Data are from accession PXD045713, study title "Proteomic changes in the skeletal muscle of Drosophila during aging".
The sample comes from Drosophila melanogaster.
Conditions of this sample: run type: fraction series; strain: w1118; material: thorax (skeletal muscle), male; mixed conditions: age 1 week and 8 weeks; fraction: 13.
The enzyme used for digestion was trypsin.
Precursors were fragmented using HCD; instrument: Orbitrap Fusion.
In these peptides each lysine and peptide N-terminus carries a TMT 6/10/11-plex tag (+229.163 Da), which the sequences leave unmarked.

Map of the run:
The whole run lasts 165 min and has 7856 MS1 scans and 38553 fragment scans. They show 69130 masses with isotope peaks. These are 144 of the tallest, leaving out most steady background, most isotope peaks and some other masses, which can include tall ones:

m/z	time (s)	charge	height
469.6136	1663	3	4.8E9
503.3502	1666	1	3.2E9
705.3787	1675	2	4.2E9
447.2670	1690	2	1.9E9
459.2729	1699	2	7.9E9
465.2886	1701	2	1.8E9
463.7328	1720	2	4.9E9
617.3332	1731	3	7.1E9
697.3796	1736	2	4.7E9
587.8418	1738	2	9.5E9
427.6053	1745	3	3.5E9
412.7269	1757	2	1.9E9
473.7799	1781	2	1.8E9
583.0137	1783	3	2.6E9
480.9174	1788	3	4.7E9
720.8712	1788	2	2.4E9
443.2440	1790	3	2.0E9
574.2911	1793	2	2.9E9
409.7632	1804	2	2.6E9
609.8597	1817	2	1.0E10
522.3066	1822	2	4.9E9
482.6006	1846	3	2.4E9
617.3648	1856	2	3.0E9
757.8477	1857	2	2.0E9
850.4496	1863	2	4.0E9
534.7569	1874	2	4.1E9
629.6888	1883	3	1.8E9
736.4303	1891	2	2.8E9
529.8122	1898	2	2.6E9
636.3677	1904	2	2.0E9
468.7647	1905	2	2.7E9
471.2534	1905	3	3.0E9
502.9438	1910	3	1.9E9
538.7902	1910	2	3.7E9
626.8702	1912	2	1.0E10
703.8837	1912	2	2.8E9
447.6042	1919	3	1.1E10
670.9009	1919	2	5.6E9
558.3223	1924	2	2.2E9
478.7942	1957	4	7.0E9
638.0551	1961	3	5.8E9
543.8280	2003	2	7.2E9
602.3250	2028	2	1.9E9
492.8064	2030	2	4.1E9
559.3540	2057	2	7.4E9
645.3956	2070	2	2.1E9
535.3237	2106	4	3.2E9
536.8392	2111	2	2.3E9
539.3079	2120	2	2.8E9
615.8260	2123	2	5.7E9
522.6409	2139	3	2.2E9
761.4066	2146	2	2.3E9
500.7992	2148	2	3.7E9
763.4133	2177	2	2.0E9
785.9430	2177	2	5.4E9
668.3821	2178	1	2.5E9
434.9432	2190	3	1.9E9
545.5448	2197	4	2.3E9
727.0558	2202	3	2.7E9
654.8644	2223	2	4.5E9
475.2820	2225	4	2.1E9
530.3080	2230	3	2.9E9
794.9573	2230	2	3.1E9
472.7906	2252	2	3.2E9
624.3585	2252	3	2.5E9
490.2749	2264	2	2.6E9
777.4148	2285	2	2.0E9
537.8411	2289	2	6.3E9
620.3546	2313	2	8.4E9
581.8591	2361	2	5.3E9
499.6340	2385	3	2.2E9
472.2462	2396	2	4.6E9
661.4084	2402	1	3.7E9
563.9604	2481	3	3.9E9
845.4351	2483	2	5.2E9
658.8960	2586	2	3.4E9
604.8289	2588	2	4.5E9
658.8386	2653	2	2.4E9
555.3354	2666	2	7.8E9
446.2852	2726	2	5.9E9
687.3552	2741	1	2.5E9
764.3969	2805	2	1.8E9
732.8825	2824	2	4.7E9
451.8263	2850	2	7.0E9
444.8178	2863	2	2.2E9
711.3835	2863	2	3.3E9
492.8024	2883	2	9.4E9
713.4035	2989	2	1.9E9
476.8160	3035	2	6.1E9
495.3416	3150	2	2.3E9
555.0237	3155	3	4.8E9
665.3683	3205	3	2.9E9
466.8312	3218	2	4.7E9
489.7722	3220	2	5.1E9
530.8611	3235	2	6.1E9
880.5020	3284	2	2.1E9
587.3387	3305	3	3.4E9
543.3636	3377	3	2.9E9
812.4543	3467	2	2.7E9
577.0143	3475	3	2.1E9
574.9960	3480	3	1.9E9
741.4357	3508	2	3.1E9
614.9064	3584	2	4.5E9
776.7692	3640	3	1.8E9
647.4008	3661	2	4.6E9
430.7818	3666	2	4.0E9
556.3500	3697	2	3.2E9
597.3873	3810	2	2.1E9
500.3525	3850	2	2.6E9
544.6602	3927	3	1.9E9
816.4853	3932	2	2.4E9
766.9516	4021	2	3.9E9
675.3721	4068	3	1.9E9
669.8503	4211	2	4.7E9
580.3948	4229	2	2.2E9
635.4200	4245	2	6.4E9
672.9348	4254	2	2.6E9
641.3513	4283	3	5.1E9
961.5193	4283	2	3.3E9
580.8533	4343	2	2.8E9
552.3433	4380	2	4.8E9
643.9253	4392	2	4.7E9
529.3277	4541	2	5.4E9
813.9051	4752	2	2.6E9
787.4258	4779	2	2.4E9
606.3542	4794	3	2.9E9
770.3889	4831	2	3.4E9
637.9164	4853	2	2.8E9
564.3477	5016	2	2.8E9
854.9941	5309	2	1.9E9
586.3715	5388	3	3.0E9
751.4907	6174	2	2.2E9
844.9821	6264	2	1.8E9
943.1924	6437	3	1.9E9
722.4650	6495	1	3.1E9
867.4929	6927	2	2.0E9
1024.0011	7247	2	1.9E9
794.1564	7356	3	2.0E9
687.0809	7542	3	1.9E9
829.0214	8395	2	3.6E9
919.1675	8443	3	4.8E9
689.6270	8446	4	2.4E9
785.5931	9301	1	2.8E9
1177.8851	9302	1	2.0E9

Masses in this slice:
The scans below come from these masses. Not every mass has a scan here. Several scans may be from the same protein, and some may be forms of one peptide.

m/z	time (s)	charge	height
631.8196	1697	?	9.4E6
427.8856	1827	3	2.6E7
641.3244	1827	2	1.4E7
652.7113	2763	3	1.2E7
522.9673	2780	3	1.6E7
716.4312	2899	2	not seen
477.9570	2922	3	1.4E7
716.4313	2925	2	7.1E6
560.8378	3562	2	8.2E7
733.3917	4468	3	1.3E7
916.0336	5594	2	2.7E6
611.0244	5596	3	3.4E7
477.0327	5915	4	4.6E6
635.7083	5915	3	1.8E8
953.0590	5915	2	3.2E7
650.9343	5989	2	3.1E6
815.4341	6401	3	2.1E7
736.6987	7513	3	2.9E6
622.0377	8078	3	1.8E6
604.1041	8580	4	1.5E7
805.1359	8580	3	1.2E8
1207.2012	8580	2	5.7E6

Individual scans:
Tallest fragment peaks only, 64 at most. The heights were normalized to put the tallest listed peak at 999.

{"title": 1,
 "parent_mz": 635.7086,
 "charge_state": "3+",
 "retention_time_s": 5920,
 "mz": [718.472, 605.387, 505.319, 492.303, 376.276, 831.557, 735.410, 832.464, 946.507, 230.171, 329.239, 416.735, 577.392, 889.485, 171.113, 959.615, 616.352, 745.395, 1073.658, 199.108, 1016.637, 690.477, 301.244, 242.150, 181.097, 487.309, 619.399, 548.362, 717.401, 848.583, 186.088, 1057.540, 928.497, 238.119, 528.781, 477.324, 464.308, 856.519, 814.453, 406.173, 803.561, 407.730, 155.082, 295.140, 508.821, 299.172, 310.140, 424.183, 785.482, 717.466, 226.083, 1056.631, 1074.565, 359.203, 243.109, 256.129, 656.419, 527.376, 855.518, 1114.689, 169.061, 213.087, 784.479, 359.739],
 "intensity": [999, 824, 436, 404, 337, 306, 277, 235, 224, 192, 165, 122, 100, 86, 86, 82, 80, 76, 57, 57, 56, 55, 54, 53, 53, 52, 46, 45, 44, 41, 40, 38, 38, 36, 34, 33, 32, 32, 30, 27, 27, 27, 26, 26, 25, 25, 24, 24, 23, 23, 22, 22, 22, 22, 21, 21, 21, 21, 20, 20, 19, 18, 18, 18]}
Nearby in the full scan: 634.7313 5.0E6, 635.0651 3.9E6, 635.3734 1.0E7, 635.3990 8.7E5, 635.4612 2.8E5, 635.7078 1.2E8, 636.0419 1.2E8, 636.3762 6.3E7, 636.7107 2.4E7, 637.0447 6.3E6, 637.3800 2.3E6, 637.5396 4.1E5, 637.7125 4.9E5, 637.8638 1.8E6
Possible sequences:
#1 VYILLQGGPTEEK, very strong, 99%
From: Integrin alpha-PS2 (if, P12080)
Matched peaks: 155.082 int GP, 171.113 int PT-CO, 181.097 int PT-H2O, 186.088 int QG, 199.108 int PT, 230.171 intact tag, 238.119 int GPT-H2O, 242.150 int LQ, 243.109 int QGG, 256.129 int GPT, 299.172 int LQG, 301.244 a(1), 329.239 b(1), 359.203 y(4)-H2O 2+, 376.276 y(1), 407.730 y(5)-H2O 2+, 416.735 y(5) 2+, 464.308 a(2), 487.309 y(2)-H2O, 492.303 b(2), 505.319 y(2), 528.781 y(8)-H2O 2+, 577.392 a(3), 605.387 b(3), 616.352 y(3)-H2O, 690.477 a(4), 717.401 y(4)-H2O, 718.472 b(4), 735.410 y(4), 803.561 a(5), 814.453 y(5)-H2O, 831.557 b(5), 832.464 y(5), 889.485 y(6), 928.497 y(7)-H2O, 946.507 y(7), 959.615 b(6), 1016.637 b(7), 1056.631 b(8)-NH3, 1057.540 y(8)-NH3, 1073.658 b(8), 1074.565 y(8)

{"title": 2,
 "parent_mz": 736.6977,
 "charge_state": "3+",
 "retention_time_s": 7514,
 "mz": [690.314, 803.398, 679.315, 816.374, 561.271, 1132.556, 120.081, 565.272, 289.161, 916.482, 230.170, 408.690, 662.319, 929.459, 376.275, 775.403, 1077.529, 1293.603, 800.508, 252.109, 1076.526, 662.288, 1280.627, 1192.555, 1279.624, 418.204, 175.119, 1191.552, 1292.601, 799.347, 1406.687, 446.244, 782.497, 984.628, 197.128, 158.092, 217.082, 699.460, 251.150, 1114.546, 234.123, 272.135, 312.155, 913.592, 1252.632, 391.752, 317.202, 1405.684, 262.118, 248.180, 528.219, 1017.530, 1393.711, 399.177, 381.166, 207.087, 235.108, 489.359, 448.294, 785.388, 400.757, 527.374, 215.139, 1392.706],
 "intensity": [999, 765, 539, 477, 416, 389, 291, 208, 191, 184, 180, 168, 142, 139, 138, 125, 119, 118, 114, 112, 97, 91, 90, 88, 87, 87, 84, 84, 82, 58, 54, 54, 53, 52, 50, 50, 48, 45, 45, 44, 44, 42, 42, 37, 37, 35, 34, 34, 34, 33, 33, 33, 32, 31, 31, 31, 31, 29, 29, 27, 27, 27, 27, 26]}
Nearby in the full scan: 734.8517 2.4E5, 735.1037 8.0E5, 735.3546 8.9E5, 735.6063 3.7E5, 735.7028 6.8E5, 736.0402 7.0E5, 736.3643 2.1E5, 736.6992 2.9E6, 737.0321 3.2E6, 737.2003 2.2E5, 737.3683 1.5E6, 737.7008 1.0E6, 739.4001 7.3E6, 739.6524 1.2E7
Possible sequences:
#1 SEDEILTDFLHNFEGGR, very strong, 99%
From: GH08978p (Dmel\CG10126, Q86PF4)
Matched peaks: 120.081 F immonium, 158.092 y(1)-NH3, 175.119 y(1), 197.128 int LT-H2O, 215.139 int LT, 217.082 int TD, 230.170 intact tag, 234.123 int NF-CO, 251.150 int LH, 252.109 int HN, 262.118 int NF, 272.135 y(3)-NH3, 289.161 y(3), 317.202 b(1), 399.177 int HNF, 408.690 y(7) 2+, 418.204 y(4), 446.244 b(2), 528.219 int HNFE, 561.271 b(3), 565.272 y(5), 662.288 y(6)-NH3, 662.319 a(4), 679.315 y(6), 690.314 b(4), 775.403 a(5), 785.388 b(5)-H2O, 799.347 y(7)-NH3, 803.398 b(5), 816.374 y(7), 916.482 b(6), 929.459 y(8), 1017.530 b(7), 1076.526 y(9), 1077.529 y(9) iso1, 1114.546 b(8)-H2O, 1132.556 b(8), 1191.552 y(10), 1192.555 y(10) iso1, 1279.624 b(9), 1280.627 b(9) iso1, 1292.601 y(11), 1293.603 y(11) iso1, 1392.706 b(10), 1393.711 b(10) iso1, 1405.684 y(12), 1406.687 y(12) iso1

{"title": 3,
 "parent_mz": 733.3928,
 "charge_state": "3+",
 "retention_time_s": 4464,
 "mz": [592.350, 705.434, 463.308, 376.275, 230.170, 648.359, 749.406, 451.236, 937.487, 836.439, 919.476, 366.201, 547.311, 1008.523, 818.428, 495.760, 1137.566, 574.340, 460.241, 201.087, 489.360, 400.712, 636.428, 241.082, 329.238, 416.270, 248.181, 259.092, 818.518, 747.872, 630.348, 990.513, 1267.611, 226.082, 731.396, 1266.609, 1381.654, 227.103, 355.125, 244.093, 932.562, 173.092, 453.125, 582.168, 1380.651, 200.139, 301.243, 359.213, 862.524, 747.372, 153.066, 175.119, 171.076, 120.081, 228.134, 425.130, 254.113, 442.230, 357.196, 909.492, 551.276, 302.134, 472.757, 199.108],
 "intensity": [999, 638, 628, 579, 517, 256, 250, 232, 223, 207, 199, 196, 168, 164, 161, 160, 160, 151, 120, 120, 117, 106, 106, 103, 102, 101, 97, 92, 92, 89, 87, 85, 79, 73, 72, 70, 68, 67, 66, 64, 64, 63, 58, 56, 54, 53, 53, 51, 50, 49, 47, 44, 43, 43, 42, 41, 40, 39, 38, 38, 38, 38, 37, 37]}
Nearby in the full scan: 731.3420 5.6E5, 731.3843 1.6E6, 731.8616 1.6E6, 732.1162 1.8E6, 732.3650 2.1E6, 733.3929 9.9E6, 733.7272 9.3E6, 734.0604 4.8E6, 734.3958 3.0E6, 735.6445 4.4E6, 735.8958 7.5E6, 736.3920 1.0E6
Possible sequences:
#1 VSMTTSTAEENLIESK, very strong, 99%
From: GEO02462p1 (CG31808-RC, F9VMG5)
Matched peaks: 173.092 int TA, 200.139 int NL-CO, 201.087 int AE, 226.082 int EN-H2O, 228.134 int NL, 230.170 intact tag, 241.082 int EE-H2O, 244.093 int EN, 259.092 int EE, 301.243 a(1), 302.134 int TAE, 329.238 b(1), 376.275 y(1), 416.270 b(2), 463.308 y(2), 547.311 b(3), 574.340 y(3)-H2O, 592.350 y(3), 630.348 b(4)-H2O, 648.359 b(4), 705.434 y(4), 731.396 b(5)-H2O, 749.406 b(5), 818.428 b(6)-H2O, 818.518 y(5), 836.439 b(6), 909.492 a(7), 919.476 b(7)-H2O, 932.562 y(6), 937.487 b(7), 990.513 b(8)-H2O, 1008.523 b(8), 1137.566 b(9), 1266.609 b(10), 1267.611 b(10) iso1, 1380.651 b(11), 1381.654 b(11) iso1

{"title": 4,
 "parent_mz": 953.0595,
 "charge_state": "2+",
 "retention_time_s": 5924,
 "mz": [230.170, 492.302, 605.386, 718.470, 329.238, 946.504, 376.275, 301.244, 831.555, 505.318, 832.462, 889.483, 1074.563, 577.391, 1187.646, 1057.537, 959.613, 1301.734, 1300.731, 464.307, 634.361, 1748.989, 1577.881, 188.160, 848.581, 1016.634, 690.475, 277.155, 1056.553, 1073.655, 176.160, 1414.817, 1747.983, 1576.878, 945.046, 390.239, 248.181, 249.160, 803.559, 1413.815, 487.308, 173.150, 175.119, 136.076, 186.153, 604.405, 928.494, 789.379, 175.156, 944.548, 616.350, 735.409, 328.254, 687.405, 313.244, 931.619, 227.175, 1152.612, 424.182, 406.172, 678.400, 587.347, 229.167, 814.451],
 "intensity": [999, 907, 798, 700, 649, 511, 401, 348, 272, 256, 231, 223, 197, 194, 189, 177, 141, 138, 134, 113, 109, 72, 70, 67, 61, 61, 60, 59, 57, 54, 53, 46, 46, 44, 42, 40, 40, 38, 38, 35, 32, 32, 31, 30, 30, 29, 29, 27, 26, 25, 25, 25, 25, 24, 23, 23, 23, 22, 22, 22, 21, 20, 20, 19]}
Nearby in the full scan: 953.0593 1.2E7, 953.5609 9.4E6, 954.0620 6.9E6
The same neutral mass as scan 1, in a different charge state and at about the same time. Recurring here: that scan's b(8), y(1), y(2), y(4), y(5), y(6), y(7) and y(8).
Possible sequences:
#1 VYILLQGGPTEEK, very strong, 99%
From: Integrin alpha-PS2 (if, P12080)
Matched peaks: 136.076 Y immonium, 227.175 int IL, 230.170 intact tag, 249.160 int YI-CO, 277.155 int YI, 301.244 a(1), 329.238 b(1), 376.275 y(1), 390.239 int YIL, 464.307 a(2), 487.308 y(2)-H2O, 492.302 b(2), 505.318 y(2), 577.391 a(3), 605.386 b(3), 616.350 y(3)-H2O, 634.361 y(3), 690.475 a(4), 718.470 b(4), 735.409 y(4), 803.559 a(5), 814.451 y(5)-H2O, 831.555 b(5), 832.462 y(5), 889.483 y(6), 928.494 y(7)-H2O, 931.619 a(6), 944.548 p-NH3 2+, 945.046 p-NH3 2+ iso1, 946.504 y(7), 959.613 b(6), 1016.634 b(7), 1056.553 y(8)-H2O, 1057.537 y(8)-NH3, 1073.655 b(8), 1074.563 y(8), 1187.646 y(9), 1300.731 y(10), 1301.734 y(10) iso1, 1413.815 y(11), 1414.817 y(11) iso1, 1576.878 y(12), 1577.881 y(12) iso1

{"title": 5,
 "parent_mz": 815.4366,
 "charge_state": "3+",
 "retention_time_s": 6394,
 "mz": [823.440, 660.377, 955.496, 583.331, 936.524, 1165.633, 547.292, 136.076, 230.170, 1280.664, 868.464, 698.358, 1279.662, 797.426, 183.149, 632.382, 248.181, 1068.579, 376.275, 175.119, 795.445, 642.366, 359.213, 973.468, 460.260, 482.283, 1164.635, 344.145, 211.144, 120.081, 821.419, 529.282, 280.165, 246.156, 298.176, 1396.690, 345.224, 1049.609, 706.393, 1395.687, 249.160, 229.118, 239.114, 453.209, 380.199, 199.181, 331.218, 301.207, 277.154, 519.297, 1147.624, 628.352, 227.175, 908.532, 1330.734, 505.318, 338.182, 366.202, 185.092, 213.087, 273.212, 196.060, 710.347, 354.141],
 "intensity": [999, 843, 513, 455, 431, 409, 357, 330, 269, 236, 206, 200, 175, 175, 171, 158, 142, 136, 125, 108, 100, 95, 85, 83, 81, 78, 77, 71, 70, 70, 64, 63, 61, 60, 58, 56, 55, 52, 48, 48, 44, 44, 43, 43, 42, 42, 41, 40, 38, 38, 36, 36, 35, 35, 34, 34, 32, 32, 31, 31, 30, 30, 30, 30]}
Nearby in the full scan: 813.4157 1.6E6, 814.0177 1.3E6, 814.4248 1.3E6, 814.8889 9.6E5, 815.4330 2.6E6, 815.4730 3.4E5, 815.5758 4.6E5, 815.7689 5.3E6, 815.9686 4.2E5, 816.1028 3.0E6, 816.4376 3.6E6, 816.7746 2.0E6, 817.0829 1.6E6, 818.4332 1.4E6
Possible sequences:
#1 ETSIYLLDDPLSAVDTHVAR, very strong, 99%
From: RE10805p (CG7627-RA, B3DN70)
Matched peaks: 136.076 Y immonium, 175.119 y(1), 183.149 int PL-CO, 185.092 int DP-CO, 199.181 int LL-CO, 211.144 int PL, 213.087 int DP, 227.175 int LL, 229.118 int LD, 230.170 intact tag, 239.114 int TH, 246.156 y(2), 249.160 int IY-CO, 277.154 int IY, 280.165 int PLS-H2O, 298.176 int PLS, 331.218 a(1), 338.182 int THV, 344.145 int LDD, 345.224 y(3), 354.141 int DTH, 359.213 b(1), 453.209 int VDTH, 460.260 b(2), 482.283 y(4), 519.297 a(3), 529.282 b(3)-H2O, 547.292 b(3), 583.331 y(5), 632.382 a(4), 642.366 b(4)-H2O, 660.377 b(4), 698.358 y(6), 795.445 a(5), 797.426 y(7), 823.440 b(5), 868.464 y(8), 908.532 a(6), 936.524 b(6), 955.496 y(9), 1049.609 b(7), 1068.579 y(10), 1147.624 y(11)-H2O, 1164.635 b(8), 1165.633 y(11), 1279.662 b(9), 1280.664 y(12), 1395.687 y(13), 1396.690 y(13) iso1

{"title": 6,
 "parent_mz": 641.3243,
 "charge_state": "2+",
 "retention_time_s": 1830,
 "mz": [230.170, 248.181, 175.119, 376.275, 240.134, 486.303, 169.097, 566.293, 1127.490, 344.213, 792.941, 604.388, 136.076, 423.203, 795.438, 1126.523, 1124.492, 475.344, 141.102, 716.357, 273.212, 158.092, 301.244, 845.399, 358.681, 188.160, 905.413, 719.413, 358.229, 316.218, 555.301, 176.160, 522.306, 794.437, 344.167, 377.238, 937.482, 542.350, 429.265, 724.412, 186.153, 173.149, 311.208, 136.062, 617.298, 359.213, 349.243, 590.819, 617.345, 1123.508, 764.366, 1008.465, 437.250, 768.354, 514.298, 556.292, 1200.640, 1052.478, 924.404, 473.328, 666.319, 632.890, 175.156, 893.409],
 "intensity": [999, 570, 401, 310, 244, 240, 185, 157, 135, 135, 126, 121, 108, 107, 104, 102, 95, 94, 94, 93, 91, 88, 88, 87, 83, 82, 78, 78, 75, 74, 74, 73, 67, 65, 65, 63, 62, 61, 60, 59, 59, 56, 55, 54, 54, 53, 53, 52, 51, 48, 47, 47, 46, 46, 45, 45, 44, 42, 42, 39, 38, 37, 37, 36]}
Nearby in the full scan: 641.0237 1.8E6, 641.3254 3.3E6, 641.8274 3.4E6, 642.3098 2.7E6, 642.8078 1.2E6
Possible sequences:
#1 FHSDEYVR, very strong, 99%
From: Histone deacetylase HDAC1 (HDAC1, Q94517)
Matched peaks: 136.076 Y immonium, 158.092 y(1)-NH3, 175.119 y(1), 230.170 intact tag, 349.243 a(1), 358.681 b(4) 2+, 377.238 b(1), 423.203 b(5) 2+, 437.250 y(3), 486.303 a(2), 514.298 b(2), 566.293 y(4), 716.357 b(4), 768.354 y(6), 845.399 b(5), 905.413 y(7), 1008.465 b(6)
Likely co-fragmented peptide: EEEFENTR, charge 2, m/z 641.81; its peaks: 617.298 b(3), 666.319 y(5), 764.366 b(4), 893.409 b(5), 924.404 y(7)

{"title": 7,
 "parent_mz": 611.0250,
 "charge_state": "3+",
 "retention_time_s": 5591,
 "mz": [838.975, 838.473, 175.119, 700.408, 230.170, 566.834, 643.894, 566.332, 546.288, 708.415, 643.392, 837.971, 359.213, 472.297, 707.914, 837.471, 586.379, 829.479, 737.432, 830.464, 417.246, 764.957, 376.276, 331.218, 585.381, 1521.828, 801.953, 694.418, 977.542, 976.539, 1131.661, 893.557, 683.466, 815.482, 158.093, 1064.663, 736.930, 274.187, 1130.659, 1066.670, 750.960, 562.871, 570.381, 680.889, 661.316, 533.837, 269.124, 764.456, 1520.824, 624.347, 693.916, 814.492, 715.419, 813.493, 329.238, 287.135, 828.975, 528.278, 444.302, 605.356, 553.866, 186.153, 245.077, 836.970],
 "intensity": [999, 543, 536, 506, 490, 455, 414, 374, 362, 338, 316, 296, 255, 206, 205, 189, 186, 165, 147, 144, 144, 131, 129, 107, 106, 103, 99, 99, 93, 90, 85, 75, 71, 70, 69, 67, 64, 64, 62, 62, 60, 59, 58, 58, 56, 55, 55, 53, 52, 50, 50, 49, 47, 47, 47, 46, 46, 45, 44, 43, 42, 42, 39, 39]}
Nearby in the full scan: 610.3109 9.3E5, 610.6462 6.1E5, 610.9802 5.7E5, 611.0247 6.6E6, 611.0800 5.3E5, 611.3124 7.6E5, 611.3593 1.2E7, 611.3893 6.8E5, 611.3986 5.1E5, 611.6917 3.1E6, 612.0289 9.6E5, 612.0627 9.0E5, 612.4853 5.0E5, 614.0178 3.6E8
Possible sequences:
#1 ELLDLKDELER, very strong, 99%
From: Mitochondrial ribosomal protein L48, isoform A (mRpL48, Q9VQ35)
Matched peaks: 158.093 y(1)-NH3, 175.119 y(1), 230.170 intact tag, 287.135 y(2)-NH3, 331.218 a(1), 359.213 b(1), 417.246 y(3), 444.302 a(2), 472.297 b(2), 528.278 y(4)-H2O, 546.288 y(4), 566.332 y(7) 2+, 566.834 y(7) 2+ iso1, 585.381 b(3), 586.379 int DLK, 643.392 b(7) 2+, 643.894 b(7) 2+ iso1, 661.316 y(5), 700.408 b(4), 707.914 b(8) 2+, 708.415 b(8) 2+ iso1, 715.419 int LKDE, 736.930 y(10) 2+, 764.456 b(9) 2+, 813.493 b(5), 814.492 b(5) iso1, 828.975 b(10) 2+, 1131.661 y(7)

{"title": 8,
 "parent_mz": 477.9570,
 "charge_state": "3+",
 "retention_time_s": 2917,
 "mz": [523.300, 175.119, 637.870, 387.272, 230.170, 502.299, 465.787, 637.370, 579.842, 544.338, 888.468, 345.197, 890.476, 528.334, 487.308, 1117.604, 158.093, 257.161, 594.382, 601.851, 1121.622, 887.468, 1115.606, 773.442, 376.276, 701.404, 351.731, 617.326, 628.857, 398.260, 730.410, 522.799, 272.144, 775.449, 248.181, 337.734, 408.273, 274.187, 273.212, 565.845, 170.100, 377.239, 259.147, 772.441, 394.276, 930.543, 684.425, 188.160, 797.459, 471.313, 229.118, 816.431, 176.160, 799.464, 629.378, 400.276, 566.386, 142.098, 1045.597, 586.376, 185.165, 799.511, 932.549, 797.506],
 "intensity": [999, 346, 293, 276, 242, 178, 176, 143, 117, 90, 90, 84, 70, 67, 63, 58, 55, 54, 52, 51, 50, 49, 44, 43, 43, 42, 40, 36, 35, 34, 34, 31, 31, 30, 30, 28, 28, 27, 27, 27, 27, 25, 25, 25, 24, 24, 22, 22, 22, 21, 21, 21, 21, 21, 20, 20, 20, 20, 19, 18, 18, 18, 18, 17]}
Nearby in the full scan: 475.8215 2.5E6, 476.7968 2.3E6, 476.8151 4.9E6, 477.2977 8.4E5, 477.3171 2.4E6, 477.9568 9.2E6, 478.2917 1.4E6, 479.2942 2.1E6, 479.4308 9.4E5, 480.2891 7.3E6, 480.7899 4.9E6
Possible sequences:
#1 DKLDDIVR, very strong, 99%
From: Tetraspanin (Tsp96F, A0A0B4KH03)
Matched peaks: 158.093 y(1)-NH3, 175.119 y(1), 229.118 int LD, 230.170 intact tag, 257.161 y(2)-NH3, 274.187 y(2), 345.197 b(1), 351.731 b(2) 2+, 387.272 y(3), 408.273 b(3) 2+, 465.787 b(4) 2+, 502.299 y(4), 523.300 b(5) 2+, 544.338 y(7) 2+, 579.842 b(6) 2+, 586.376 int KLD, 617.326 y(5), 629.378 b(7) 2+, 701.404 int KLDD, 730.410 y(6), 1045.597 b(5)

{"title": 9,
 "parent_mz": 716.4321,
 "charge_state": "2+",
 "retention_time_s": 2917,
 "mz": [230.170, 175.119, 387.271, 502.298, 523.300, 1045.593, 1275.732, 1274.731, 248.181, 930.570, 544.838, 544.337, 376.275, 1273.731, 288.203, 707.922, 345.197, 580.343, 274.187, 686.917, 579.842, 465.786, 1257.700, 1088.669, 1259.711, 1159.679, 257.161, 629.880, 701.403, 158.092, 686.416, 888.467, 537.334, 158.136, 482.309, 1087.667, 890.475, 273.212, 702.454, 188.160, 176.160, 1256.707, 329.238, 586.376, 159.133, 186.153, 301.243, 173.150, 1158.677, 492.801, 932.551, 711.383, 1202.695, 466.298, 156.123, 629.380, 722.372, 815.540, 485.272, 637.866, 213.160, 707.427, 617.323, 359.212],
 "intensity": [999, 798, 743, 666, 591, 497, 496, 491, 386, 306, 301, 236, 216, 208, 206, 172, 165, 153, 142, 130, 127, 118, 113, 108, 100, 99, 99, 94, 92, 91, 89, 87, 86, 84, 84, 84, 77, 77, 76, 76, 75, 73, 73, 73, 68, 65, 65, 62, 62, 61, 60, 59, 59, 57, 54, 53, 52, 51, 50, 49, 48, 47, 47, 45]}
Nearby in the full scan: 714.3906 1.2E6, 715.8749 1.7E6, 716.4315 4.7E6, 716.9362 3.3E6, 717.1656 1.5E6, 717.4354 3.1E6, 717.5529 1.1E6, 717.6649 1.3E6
The same neutral mass as scan 8, in a different charge state and at about the same time. Shared peaks include that scan's b(6) 2+, b(7) 2+, y(1), y(2), y(3), y(4), y(5) and y(7) 2+.
Possible sequences:
#1 DKLDDIVR, very strong, 99%
From: Tetraspanin (Tsp96F, A0A0B4KH03)
Matched peaks: 158.092 y(1)-NH3, 175.119 y(1), 213.160 int IV, 230.170 intact tag, 257.161 y(2)-NH3, 274.187 y(2), 345.197 b(1), 387.271 y(3), 465.786 b(4) 2+, 485.272 y(4)-NH3, 502.298 y(4), 523.300 b(5) 2+, 544.337 y(7) 2+, 544.838 y(7) 2+ iso1, 579.842 b(6) 2+, 580.343 b(6) 2+ iso1, 586.376 int KLD, 617.323 y(5), 629.380 b(7) 2+, 701.403 int KLDD, 702.454 b(2), 707.427 p-H2O 2+, 707.922 p-NH3 2+, 815.540 b(3), 930.570 b(4), 1045.593 b(5), 1087.667 y(7), 1088.669 y(7) iso1, 1158.677 b(6)

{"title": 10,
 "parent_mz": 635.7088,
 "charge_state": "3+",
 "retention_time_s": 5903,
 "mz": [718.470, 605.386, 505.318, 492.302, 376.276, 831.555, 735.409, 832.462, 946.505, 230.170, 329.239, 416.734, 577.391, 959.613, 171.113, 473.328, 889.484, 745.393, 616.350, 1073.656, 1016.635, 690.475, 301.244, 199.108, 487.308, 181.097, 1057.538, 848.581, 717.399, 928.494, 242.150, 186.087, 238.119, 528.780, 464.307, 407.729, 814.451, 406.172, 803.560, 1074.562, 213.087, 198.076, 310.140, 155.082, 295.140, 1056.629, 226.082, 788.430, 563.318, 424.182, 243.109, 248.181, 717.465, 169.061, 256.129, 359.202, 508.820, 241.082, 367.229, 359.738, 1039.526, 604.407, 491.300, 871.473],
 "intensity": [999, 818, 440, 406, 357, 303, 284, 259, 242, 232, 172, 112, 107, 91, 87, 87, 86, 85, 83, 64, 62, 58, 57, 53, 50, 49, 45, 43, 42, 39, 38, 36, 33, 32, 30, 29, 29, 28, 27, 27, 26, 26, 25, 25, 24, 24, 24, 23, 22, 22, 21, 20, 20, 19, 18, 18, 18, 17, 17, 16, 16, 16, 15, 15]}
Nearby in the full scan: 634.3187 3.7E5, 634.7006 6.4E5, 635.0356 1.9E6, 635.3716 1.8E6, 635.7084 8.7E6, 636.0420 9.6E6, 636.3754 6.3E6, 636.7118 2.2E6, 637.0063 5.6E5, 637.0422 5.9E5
The same neutral mass as scan 4, at another charge and at about the same time. Shared peaks include scan 4's b(8), y(1), y(2), y(4), y(5), y(6), y(7) and y(8).
Possible sequences:
#1 VYILLQGGPTEEK, very strong, 99%
From: Integrin alpha-PS2 (if, P12080)
Matched peaks: 155.082 int GP, 171.113 int PT-CO, 181.097 int PT-H2O, 186.087 int QG, 199.108 int PT, 230.170 intact tag, 238.119 int GPT-H2O, 242.150 int LQ, 243.109 int QGG, 256.129 int GPT, 301.244 a(1), 329.239 b(1), 359.202 y(4)-H2O 2+, 376.276 y(1), 407.729 y(5)-H2O 2+, 416.734 y(5) 2+, 464.307 a(2), 487.308 y(2)-H2O, 492.302 b(2), 505.318 y(2), 528.780 y(8)-H2O 2+, 577.391 a(3), 605.386 b(3), 616.350 y(3)-H2O, 690.475 a(4), 717.399 y(4)-H2O, 718.470 b(4), 735.409 y(4), 803.560 a(5), 814.451 y(5)-H2O, 831.555 b(5), 832.462 y(5), 871.473 y(6)-H2O, 889.484 y(6), 928.494 y(7)-H2O, 946.505 y(7), 959.613 b(6), 1016.635 b(7), 1056.629 b(8)-NH3, 1057.538 y(8)-NH3, 1073.656 b(8), 1074.562 y(8)

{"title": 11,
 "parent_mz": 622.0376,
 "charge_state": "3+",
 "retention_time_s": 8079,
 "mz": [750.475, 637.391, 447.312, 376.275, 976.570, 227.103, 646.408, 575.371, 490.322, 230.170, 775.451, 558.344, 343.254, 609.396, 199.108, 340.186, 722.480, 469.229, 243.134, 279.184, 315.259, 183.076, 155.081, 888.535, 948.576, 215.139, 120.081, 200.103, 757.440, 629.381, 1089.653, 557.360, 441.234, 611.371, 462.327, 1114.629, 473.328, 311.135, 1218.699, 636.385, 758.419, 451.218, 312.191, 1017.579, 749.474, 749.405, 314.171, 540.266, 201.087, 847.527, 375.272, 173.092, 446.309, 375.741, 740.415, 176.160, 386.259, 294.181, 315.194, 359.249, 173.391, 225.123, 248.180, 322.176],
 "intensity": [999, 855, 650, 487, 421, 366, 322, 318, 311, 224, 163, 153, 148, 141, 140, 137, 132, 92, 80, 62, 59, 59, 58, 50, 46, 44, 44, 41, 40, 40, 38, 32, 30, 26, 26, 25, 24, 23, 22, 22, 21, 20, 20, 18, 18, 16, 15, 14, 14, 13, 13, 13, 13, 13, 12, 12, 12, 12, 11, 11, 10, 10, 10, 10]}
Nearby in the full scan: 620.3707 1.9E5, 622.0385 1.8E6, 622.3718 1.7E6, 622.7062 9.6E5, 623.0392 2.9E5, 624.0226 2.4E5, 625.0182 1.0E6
Possible sequences:
#1 IFFIPELEAQAK, very strong, 99%
From: Cytochrome c1, heme protein, mitochondrial (Cyt-c1L, Q9VAM8)
Matched peaks: 120.081 F immonium, 173.092 int EA-CO, 183.076 int EA-H2O, 199.108 int PE-CO, 200.103 int AQ, 201.087 int EA, 215.139 int EL-CO, 225.123 int EL-H2O, 227.103 int PE, 230.170 intact tag, 243.134 int EL, 314.171 int LEA, 315.194 y(4)-NH3 2+, 315.259 a(1), 322.176 int IPE-H2O, 340.186 int IPE, 343.254 b(1), 359.249 y(1)-NH3, 376.275 y(1), 447.312 y(2), 462.327 a(2), 469.229 int PELE, 490.322 b(2), 540.266 int PELEA, 557.360 y(3)-H2O, 558.344 y(3)-NH3, 575.371 y(3), 609.396 a(3), 629.381 y(4)-NH3, 637.391 b(3), 646.408 y(4), 722.480 a(4), 750.475 b(4), 757.440 y(5)-H2O, 758.419 y(5)-NH3, 775.451 y(5), 847.527 b(5), 888.535 y(6), 948.576 a(6), 976.570 b(6), 1017.579 y(7), 1089.653 b(7), 1114.629 y(8), 1218.699 b(8)

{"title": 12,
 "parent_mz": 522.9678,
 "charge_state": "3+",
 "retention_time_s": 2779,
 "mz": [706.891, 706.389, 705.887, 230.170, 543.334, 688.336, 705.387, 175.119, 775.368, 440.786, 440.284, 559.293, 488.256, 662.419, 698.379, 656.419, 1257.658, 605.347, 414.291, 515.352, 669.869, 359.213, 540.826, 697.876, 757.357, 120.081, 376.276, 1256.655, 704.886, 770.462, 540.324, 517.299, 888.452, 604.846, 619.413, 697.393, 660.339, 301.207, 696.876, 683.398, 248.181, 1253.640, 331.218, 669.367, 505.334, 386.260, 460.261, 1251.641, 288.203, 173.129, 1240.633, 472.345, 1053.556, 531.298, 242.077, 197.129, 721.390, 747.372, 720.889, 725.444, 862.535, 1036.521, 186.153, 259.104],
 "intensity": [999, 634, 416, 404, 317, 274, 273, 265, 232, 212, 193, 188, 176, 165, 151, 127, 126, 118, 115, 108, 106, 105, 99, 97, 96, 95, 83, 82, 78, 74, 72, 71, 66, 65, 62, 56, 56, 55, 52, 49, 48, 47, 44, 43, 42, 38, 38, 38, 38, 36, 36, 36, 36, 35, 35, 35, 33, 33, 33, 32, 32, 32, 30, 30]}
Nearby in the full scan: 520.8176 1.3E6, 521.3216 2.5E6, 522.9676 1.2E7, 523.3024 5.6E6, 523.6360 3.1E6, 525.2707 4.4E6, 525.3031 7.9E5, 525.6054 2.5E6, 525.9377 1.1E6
Possible sequences:
#1 EEAESLFKR, very strong, 99%
From: Lipid storage droplets surface-binding protein 1 (Lsd-1, Q9VCI3)
Matched peaks: 120.081 F immonium, 175.119 y(1), 230.170 intact tag, 331.218 a(1), 359.213 b(1), 440.284 y(5) 2+, 440.786 y(5) 2+ iso1, 460.261 a(2), 488.256 b(2), 515.352 y(2)-NH3, 531.298 a(3), 540.324 y(7) 2+, 559.293 b(3), 604.846 y(8) 2+, 660.339 a(4), 662.419 y(3)-NH3, 688.336 b(4), 747.372 a(5), 757.357 b(5)-H2O, 775.368 b(5), 862.535 y(5)-NH3, 888.452 b(6)

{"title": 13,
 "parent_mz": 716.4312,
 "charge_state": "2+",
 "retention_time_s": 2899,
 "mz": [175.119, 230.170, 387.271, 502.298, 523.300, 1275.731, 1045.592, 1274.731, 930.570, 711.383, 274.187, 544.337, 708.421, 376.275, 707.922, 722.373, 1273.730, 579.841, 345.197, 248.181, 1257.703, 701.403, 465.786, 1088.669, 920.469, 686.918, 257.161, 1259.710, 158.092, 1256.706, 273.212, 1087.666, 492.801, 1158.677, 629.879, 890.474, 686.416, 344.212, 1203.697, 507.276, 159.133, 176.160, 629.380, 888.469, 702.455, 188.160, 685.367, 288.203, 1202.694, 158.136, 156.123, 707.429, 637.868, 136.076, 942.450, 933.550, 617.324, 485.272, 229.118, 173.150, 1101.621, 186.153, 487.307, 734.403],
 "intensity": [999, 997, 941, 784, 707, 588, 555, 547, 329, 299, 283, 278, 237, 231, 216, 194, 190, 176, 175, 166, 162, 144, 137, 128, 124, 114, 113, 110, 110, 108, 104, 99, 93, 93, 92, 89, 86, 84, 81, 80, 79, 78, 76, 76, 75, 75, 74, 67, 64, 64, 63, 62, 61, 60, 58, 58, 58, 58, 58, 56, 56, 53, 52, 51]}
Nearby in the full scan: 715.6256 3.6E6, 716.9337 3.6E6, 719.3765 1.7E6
The same neutral mass as scan 8, in a different charge state and at about the same time. The peaks in common include that scan's b(6) 2+, b(7) 2+, y(1), y(2), y(3), y(4), y(5) and y(7) 2+.
Possible sequences:
#1 DKLDDIVR, very strong, 99%
From: Tetraspanin (Tsp96F, A0A0B4KH03)
Matched peaks: 158.092 y(1)-NH3, 175.119 y(1), 229.118 int LD, 230.170 intact tag, 257.161 y(2)-NH3, 274.187 y(2), 345.197 b(1), 387.271 y(3), 465.786 b(4) 2+, 485.272 y(4)-NH3, 502.298 y(4), 523.300 b(5) 2+, 544.337 y(7) 2+, 579.841 b(6) 2+, 617.324 y(5), 629.380 b(7) 2+, 629.879 b(7) 2+ iso1, 701.403 int KLDD, 702.455 b(2), 707.429 p-H2O 2+, 707.922 p-NH3 2+, 708.421 p-NH3 2+ iso1, 930.570 b(4), 1045.592 b(5), 1087.666 y(7), 1088.669 y(7) iso1, 1158.677 b(6)

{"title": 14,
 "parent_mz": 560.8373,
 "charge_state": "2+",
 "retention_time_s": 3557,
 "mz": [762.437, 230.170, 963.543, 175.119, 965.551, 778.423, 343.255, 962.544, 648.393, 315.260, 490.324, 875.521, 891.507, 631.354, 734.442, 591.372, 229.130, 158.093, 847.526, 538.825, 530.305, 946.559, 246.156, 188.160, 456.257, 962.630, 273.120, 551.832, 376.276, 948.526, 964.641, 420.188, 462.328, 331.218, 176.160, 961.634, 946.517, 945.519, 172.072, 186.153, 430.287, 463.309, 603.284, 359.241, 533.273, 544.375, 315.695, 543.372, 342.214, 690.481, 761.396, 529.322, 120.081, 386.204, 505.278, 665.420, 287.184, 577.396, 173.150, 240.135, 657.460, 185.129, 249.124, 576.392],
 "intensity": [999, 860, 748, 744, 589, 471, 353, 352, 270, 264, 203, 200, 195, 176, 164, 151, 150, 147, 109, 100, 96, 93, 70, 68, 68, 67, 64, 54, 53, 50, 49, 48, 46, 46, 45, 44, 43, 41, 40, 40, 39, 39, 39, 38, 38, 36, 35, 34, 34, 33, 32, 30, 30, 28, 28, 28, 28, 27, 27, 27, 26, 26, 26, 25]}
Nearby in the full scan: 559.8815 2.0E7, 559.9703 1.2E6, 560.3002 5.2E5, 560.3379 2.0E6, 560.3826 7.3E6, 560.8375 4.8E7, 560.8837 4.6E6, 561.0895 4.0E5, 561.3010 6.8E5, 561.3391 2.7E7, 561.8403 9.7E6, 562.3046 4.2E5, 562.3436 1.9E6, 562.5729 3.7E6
Possible sequences:
#1 LFTGNIAR, very strong, 99%
From: RE62495p (SmydA-9, Q8SYH2)
Matched peaks: 120.081 F immonium, 158.093 y(1)-NH3, 172.072 int GN, 175.119 y(1), 185.129 int IA, 229.130 y(2)-NH3, 230.170 intact tag, 246.156 y(2), 249.124 int FT, 273.120 int TGN, 315.260 a(1), 342.214 y(3)-NH3, 343.255 b(1), 359.241 y(3), 386.204 int TGNI, 420.188 int FTGN, 456.257 y(4)-NH3, 462.328 a(2), 490.324 b(2), 530.305 y(5), 551.832 p-H2O 2+, 591.372 b(3), 631.354 y(6), 648.393 b(4), 734.442 a(5), 761.396 y(7)-NH3, 762.437 b(5), 778.423 y(7), 847.526 a(6), 875.521 b(6), 946.559 b(7)

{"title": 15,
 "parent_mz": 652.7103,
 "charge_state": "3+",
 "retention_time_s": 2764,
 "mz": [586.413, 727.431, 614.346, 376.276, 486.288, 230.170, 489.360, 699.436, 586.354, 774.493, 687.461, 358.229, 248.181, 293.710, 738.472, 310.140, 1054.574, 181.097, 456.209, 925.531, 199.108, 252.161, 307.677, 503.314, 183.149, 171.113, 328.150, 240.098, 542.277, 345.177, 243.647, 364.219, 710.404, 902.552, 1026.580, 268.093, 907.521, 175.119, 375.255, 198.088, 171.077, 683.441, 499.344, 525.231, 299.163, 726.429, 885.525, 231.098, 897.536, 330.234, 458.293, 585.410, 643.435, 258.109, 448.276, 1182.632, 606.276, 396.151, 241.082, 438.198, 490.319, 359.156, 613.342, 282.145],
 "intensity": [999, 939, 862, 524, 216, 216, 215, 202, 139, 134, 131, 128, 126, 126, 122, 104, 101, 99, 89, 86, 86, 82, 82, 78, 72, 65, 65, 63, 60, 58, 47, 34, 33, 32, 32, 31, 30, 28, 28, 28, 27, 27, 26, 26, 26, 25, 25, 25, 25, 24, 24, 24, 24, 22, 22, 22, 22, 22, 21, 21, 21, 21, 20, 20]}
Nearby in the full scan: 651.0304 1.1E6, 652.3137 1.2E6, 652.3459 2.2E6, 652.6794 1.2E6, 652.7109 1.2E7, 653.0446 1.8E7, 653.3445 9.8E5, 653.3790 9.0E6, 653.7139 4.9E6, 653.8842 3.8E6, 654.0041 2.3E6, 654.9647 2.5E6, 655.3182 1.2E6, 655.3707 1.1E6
Possible sequences:
#1 QQQLPTEQSTPIK, very strong, 99%
From: Protein lin-54 homolog (mip120, A1Z9E2)
Matched peaks: 171.113 int PT-CO, 181.097 int PT-H2O, 199.108 int PT, 230.170 intact tag, 231.098 int TE, 240.098 int EQ-H2O, 258.109 int EQ, 293.710 y(3) 2+, 310.140 int PTE-H2O, 328.150 int PTE, 330.234 a(1), 358.229 b(1), 359.156 int TEQ, 376.276 y(1), 456.209 int PTEQ, 458.293 a(2), 486.288 b(2), 489.360 y(2), 586.354 a(3), 586.413 y(3), 614.346 b(3), 687.461 y(4), 699.436 a(4), 710.404 b(4)-NH3, 727.431 b(4), 774.493 y(5), 885.525 y(6)-NH3, 897.536 a(6), 902.552 y(6), 907.521 b(6)-H2O, 925.531 b(6), 1026.580 a(7), 1054.574 b(7), 1182.632 b(8)

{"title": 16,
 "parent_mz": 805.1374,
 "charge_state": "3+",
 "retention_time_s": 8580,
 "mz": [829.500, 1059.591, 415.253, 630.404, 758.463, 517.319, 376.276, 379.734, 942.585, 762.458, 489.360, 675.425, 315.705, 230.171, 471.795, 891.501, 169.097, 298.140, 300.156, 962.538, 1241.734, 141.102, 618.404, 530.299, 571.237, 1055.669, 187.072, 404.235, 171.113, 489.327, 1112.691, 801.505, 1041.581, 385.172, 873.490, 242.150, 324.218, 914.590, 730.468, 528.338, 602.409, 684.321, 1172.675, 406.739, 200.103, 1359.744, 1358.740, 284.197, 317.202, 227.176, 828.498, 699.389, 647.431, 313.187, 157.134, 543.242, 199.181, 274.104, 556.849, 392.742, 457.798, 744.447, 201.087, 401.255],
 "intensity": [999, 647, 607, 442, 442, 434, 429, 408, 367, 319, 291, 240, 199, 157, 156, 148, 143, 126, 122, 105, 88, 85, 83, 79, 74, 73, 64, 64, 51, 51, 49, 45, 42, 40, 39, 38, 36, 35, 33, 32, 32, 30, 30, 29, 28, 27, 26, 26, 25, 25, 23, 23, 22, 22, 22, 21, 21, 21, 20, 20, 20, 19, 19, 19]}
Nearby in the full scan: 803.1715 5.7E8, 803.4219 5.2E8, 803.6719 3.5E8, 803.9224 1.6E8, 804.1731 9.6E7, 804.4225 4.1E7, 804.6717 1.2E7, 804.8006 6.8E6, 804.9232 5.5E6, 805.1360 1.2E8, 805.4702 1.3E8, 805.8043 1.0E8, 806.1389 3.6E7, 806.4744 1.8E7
Possible sequences:
#1 SSLIQAILGELPAESGEIK, very strong, 99%
From: RE10805p (CG7627-RA, B3DN70)
Matched peaks: 141.102 int PA-CO, 169.097 int PA, 171.113 int LG, 187.072 int GE, 199.181 int LI-CO, 200.103 int QA, 201.087 int AE, 227.176 int LI, 230.171 intact tag, 242.150 int IQ, 274.104 int ESG, 284.197 int ILG, 298.140 int PAE, 300.156 int LGE, 313.187 int IQA, 317.202 b(1), 376.276 y(1), 385.172 int PAES, 404.235 b(2), 489.327 a(3), 489.360 y(2), 517.319 b(3), 530.299 y(8) 2+, 571.237 int PAESGE, 602.409 a(4), 618.404 y(3), 630.404 b(4), 675.425 y(4), 730.468 a(5), 744.447 y(5)-H2O, 758.463 b(5), 762.458 y(5), 801.505 a(6), 829.500 b(6), 873.490 y(6)-H2O, 891.501 y(6), 914.590 a(7), 942.585 b(7), 962.538 y(7), 1041.581 y(8)-H2O, 1055.669 b(8), 1059.591 y(8), 1112.691 b(9), 1172.675 y(9), 1241.734 b(10), 1358.740 y(11), 1359.744 y(11) iso1

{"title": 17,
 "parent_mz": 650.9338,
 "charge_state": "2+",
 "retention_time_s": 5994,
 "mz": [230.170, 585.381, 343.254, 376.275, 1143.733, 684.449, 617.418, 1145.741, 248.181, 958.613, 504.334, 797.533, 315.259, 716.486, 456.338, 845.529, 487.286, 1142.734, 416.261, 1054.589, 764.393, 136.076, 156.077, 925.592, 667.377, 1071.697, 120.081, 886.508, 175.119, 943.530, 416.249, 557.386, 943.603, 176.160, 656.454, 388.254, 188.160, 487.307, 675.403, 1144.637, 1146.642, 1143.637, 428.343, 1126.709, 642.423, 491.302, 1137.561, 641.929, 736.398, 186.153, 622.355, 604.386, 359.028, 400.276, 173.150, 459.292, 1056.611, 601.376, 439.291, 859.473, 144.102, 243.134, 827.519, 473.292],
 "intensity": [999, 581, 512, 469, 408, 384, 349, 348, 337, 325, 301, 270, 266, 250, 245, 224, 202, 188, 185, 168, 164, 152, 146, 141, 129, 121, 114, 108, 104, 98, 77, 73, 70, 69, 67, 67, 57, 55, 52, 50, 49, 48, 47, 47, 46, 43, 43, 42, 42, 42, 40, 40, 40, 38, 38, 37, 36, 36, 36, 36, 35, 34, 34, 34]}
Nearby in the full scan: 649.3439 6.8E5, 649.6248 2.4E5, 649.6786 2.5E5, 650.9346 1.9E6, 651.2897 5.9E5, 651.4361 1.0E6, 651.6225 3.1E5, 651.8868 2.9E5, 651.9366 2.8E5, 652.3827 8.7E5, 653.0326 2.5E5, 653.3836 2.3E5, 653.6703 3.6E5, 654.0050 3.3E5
Possible sequences:
#1 LLEVLQK, moderate, 75%
#2 LLEVIQK, very weak, 20%
These differ only by I and L, which have the same mass.
From: RE62495p (SmydA-9, Q8SYH2)
Matched peaks under the best match: 230.170 intact tag, 243.134 int LE, 315.259 a(1), 343.254 b(1), 376.275 y(1), 428.343 a(2), 456.338 b(2), 487.307 y(2)-NH3, 504.334 y(2), 557.386 a(3), 585.381 b(3), 617.418 y(3), 641.929 p-H2O 2+, 642.423 p-NH3 2+, 656.454 a(4), 684.449 b(4), 716.486 y(4), 797.533 b(5), 827.519 y(5)-H2O, 845.529 y(5), 925.592 b(6), 958.613 y(6)

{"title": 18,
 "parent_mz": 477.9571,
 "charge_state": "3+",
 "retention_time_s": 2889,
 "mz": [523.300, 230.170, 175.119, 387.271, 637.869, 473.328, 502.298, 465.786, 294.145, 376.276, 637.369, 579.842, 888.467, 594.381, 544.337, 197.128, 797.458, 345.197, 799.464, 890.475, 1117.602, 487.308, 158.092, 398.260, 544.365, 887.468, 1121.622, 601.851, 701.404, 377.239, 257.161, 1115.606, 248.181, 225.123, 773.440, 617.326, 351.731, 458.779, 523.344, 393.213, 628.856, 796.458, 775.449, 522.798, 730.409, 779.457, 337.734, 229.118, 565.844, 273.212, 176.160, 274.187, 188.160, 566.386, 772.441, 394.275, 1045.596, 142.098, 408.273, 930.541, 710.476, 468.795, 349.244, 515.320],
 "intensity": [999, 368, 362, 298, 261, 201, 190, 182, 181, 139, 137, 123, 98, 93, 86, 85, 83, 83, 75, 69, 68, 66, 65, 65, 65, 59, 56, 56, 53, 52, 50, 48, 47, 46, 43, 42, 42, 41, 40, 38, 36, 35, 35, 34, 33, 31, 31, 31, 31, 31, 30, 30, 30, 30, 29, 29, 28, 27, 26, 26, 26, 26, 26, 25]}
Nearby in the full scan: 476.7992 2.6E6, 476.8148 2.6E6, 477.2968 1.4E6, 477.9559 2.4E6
The same neutral mass as scan 9, in a different charge state and at about the same time. The peaks in common include that scan's b(5) 2+, b(6) 2+, y(1), y(2), y(3), y(4), y(5) and y(7) 2+.
Possible sequences:
#1 DKLDDIVR, very strong, 99%
From: Tetraspanin (Tsp96F, A0A0B4KH03)
Matched peaks: 158.092 y(1)-NH3, 175.119 y(1), 229.118 int LD, 230.170 intact tag, 257.161 y(2)-NH3, 274.187 y(2), 345.197 b(1), 351.731 b(2) 2+, 387.271 y(3), 408.273 b(3) 2+, 465.786 b(4) 2+, 502.298 y(4), 523.300 b(5) 2+, 544.337 y(7) 2+, 579.842 b(6) 2+, 617.326 y(5), 701.404 int KLDD, 730.409 y(6), 1045.596 b(5)

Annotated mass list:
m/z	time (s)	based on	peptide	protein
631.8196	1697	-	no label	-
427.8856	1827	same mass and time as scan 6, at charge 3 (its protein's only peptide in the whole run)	FHSDEYVR	HDAC1 (rests on one peptide)
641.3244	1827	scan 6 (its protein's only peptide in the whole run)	FHSDEYVR	HDAC1 (rests on one peptide)
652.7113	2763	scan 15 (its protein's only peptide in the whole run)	QQQLPTEQSTPIK	mip120 (rests on one peptide)
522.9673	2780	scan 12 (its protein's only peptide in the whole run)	EEAESLFKR	Lsd-1 (rests on one peptide)
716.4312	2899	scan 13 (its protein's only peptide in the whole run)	DKLDDIVR	Tsp96F (rests on one peptide)
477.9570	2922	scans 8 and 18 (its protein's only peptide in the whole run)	DKLDDIVR	Tsp96F (rests on one peptide)
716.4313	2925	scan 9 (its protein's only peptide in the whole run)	DKLDDIVR	Tsp96F (rests on one peptide)
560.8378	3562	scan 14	LFTGNIAR	SmydA-9
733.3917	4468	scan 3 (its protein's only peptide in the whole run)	VSMTTSTAEENLIESK	GEO02462p1 (F9VMG5) (rests on one peptide)
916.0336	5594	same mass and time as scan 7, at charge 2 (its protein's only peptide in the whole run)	ELLDLKDELER	mRpL48 (rests on one peptide)
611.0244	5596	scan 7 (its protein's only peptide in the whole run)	ELLDLKDELER	mRpL48 (rests on one peptide)
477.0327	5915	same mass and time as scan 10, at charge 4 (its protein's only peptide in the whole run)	VYILLQGGPTEEK	if (rests on one peptide)
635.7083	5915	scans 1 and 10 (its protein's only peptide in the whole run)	VYILLQGGPTEEK	if (rests on one peptide)
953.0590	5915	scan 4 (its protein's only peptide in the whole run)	VYILLQGGPTEEK	if (rests on one peptide)
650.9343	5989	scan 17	LLEVLQK (I or L uncertain)	SmydA-9
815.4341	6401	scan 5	ETSIYLLDDPLSAVDTHVAR	RE10805p (B3DN70)
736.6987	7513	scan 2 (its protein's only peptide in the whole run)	SEDEILTDFLHNFEGGR	GH08978p (Q86PF4) (rests on one peptide)
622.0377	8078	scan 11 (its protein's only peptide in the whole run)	IFFIPELEAQAK	Cyt-c1L (rests on one peptide)
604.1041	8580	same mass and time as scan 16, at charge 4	SSLIQAILGELPAESGEIK	RE10805p (B3DN70)
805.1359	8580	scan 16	SSLIQAILGELPAESGEIK	RE10805p (B3DN70)
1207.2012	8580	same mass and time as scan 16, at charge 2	SSLIQAILGELPAESGEIK	RE10805p (B3DN70)

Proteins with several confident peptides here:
- Scans 5 and 16: 2 peptides of RE10805p (CG7627-RA, B3DN70). These scans cover residues 487-505 and 587-606 of its 1355 residues.
- Scans 14 and 17: 2 peptides of RE62495p (SmydA-9, Q8SYH2). These scans cover residues 256-263 and 462-468 of its 500 residues.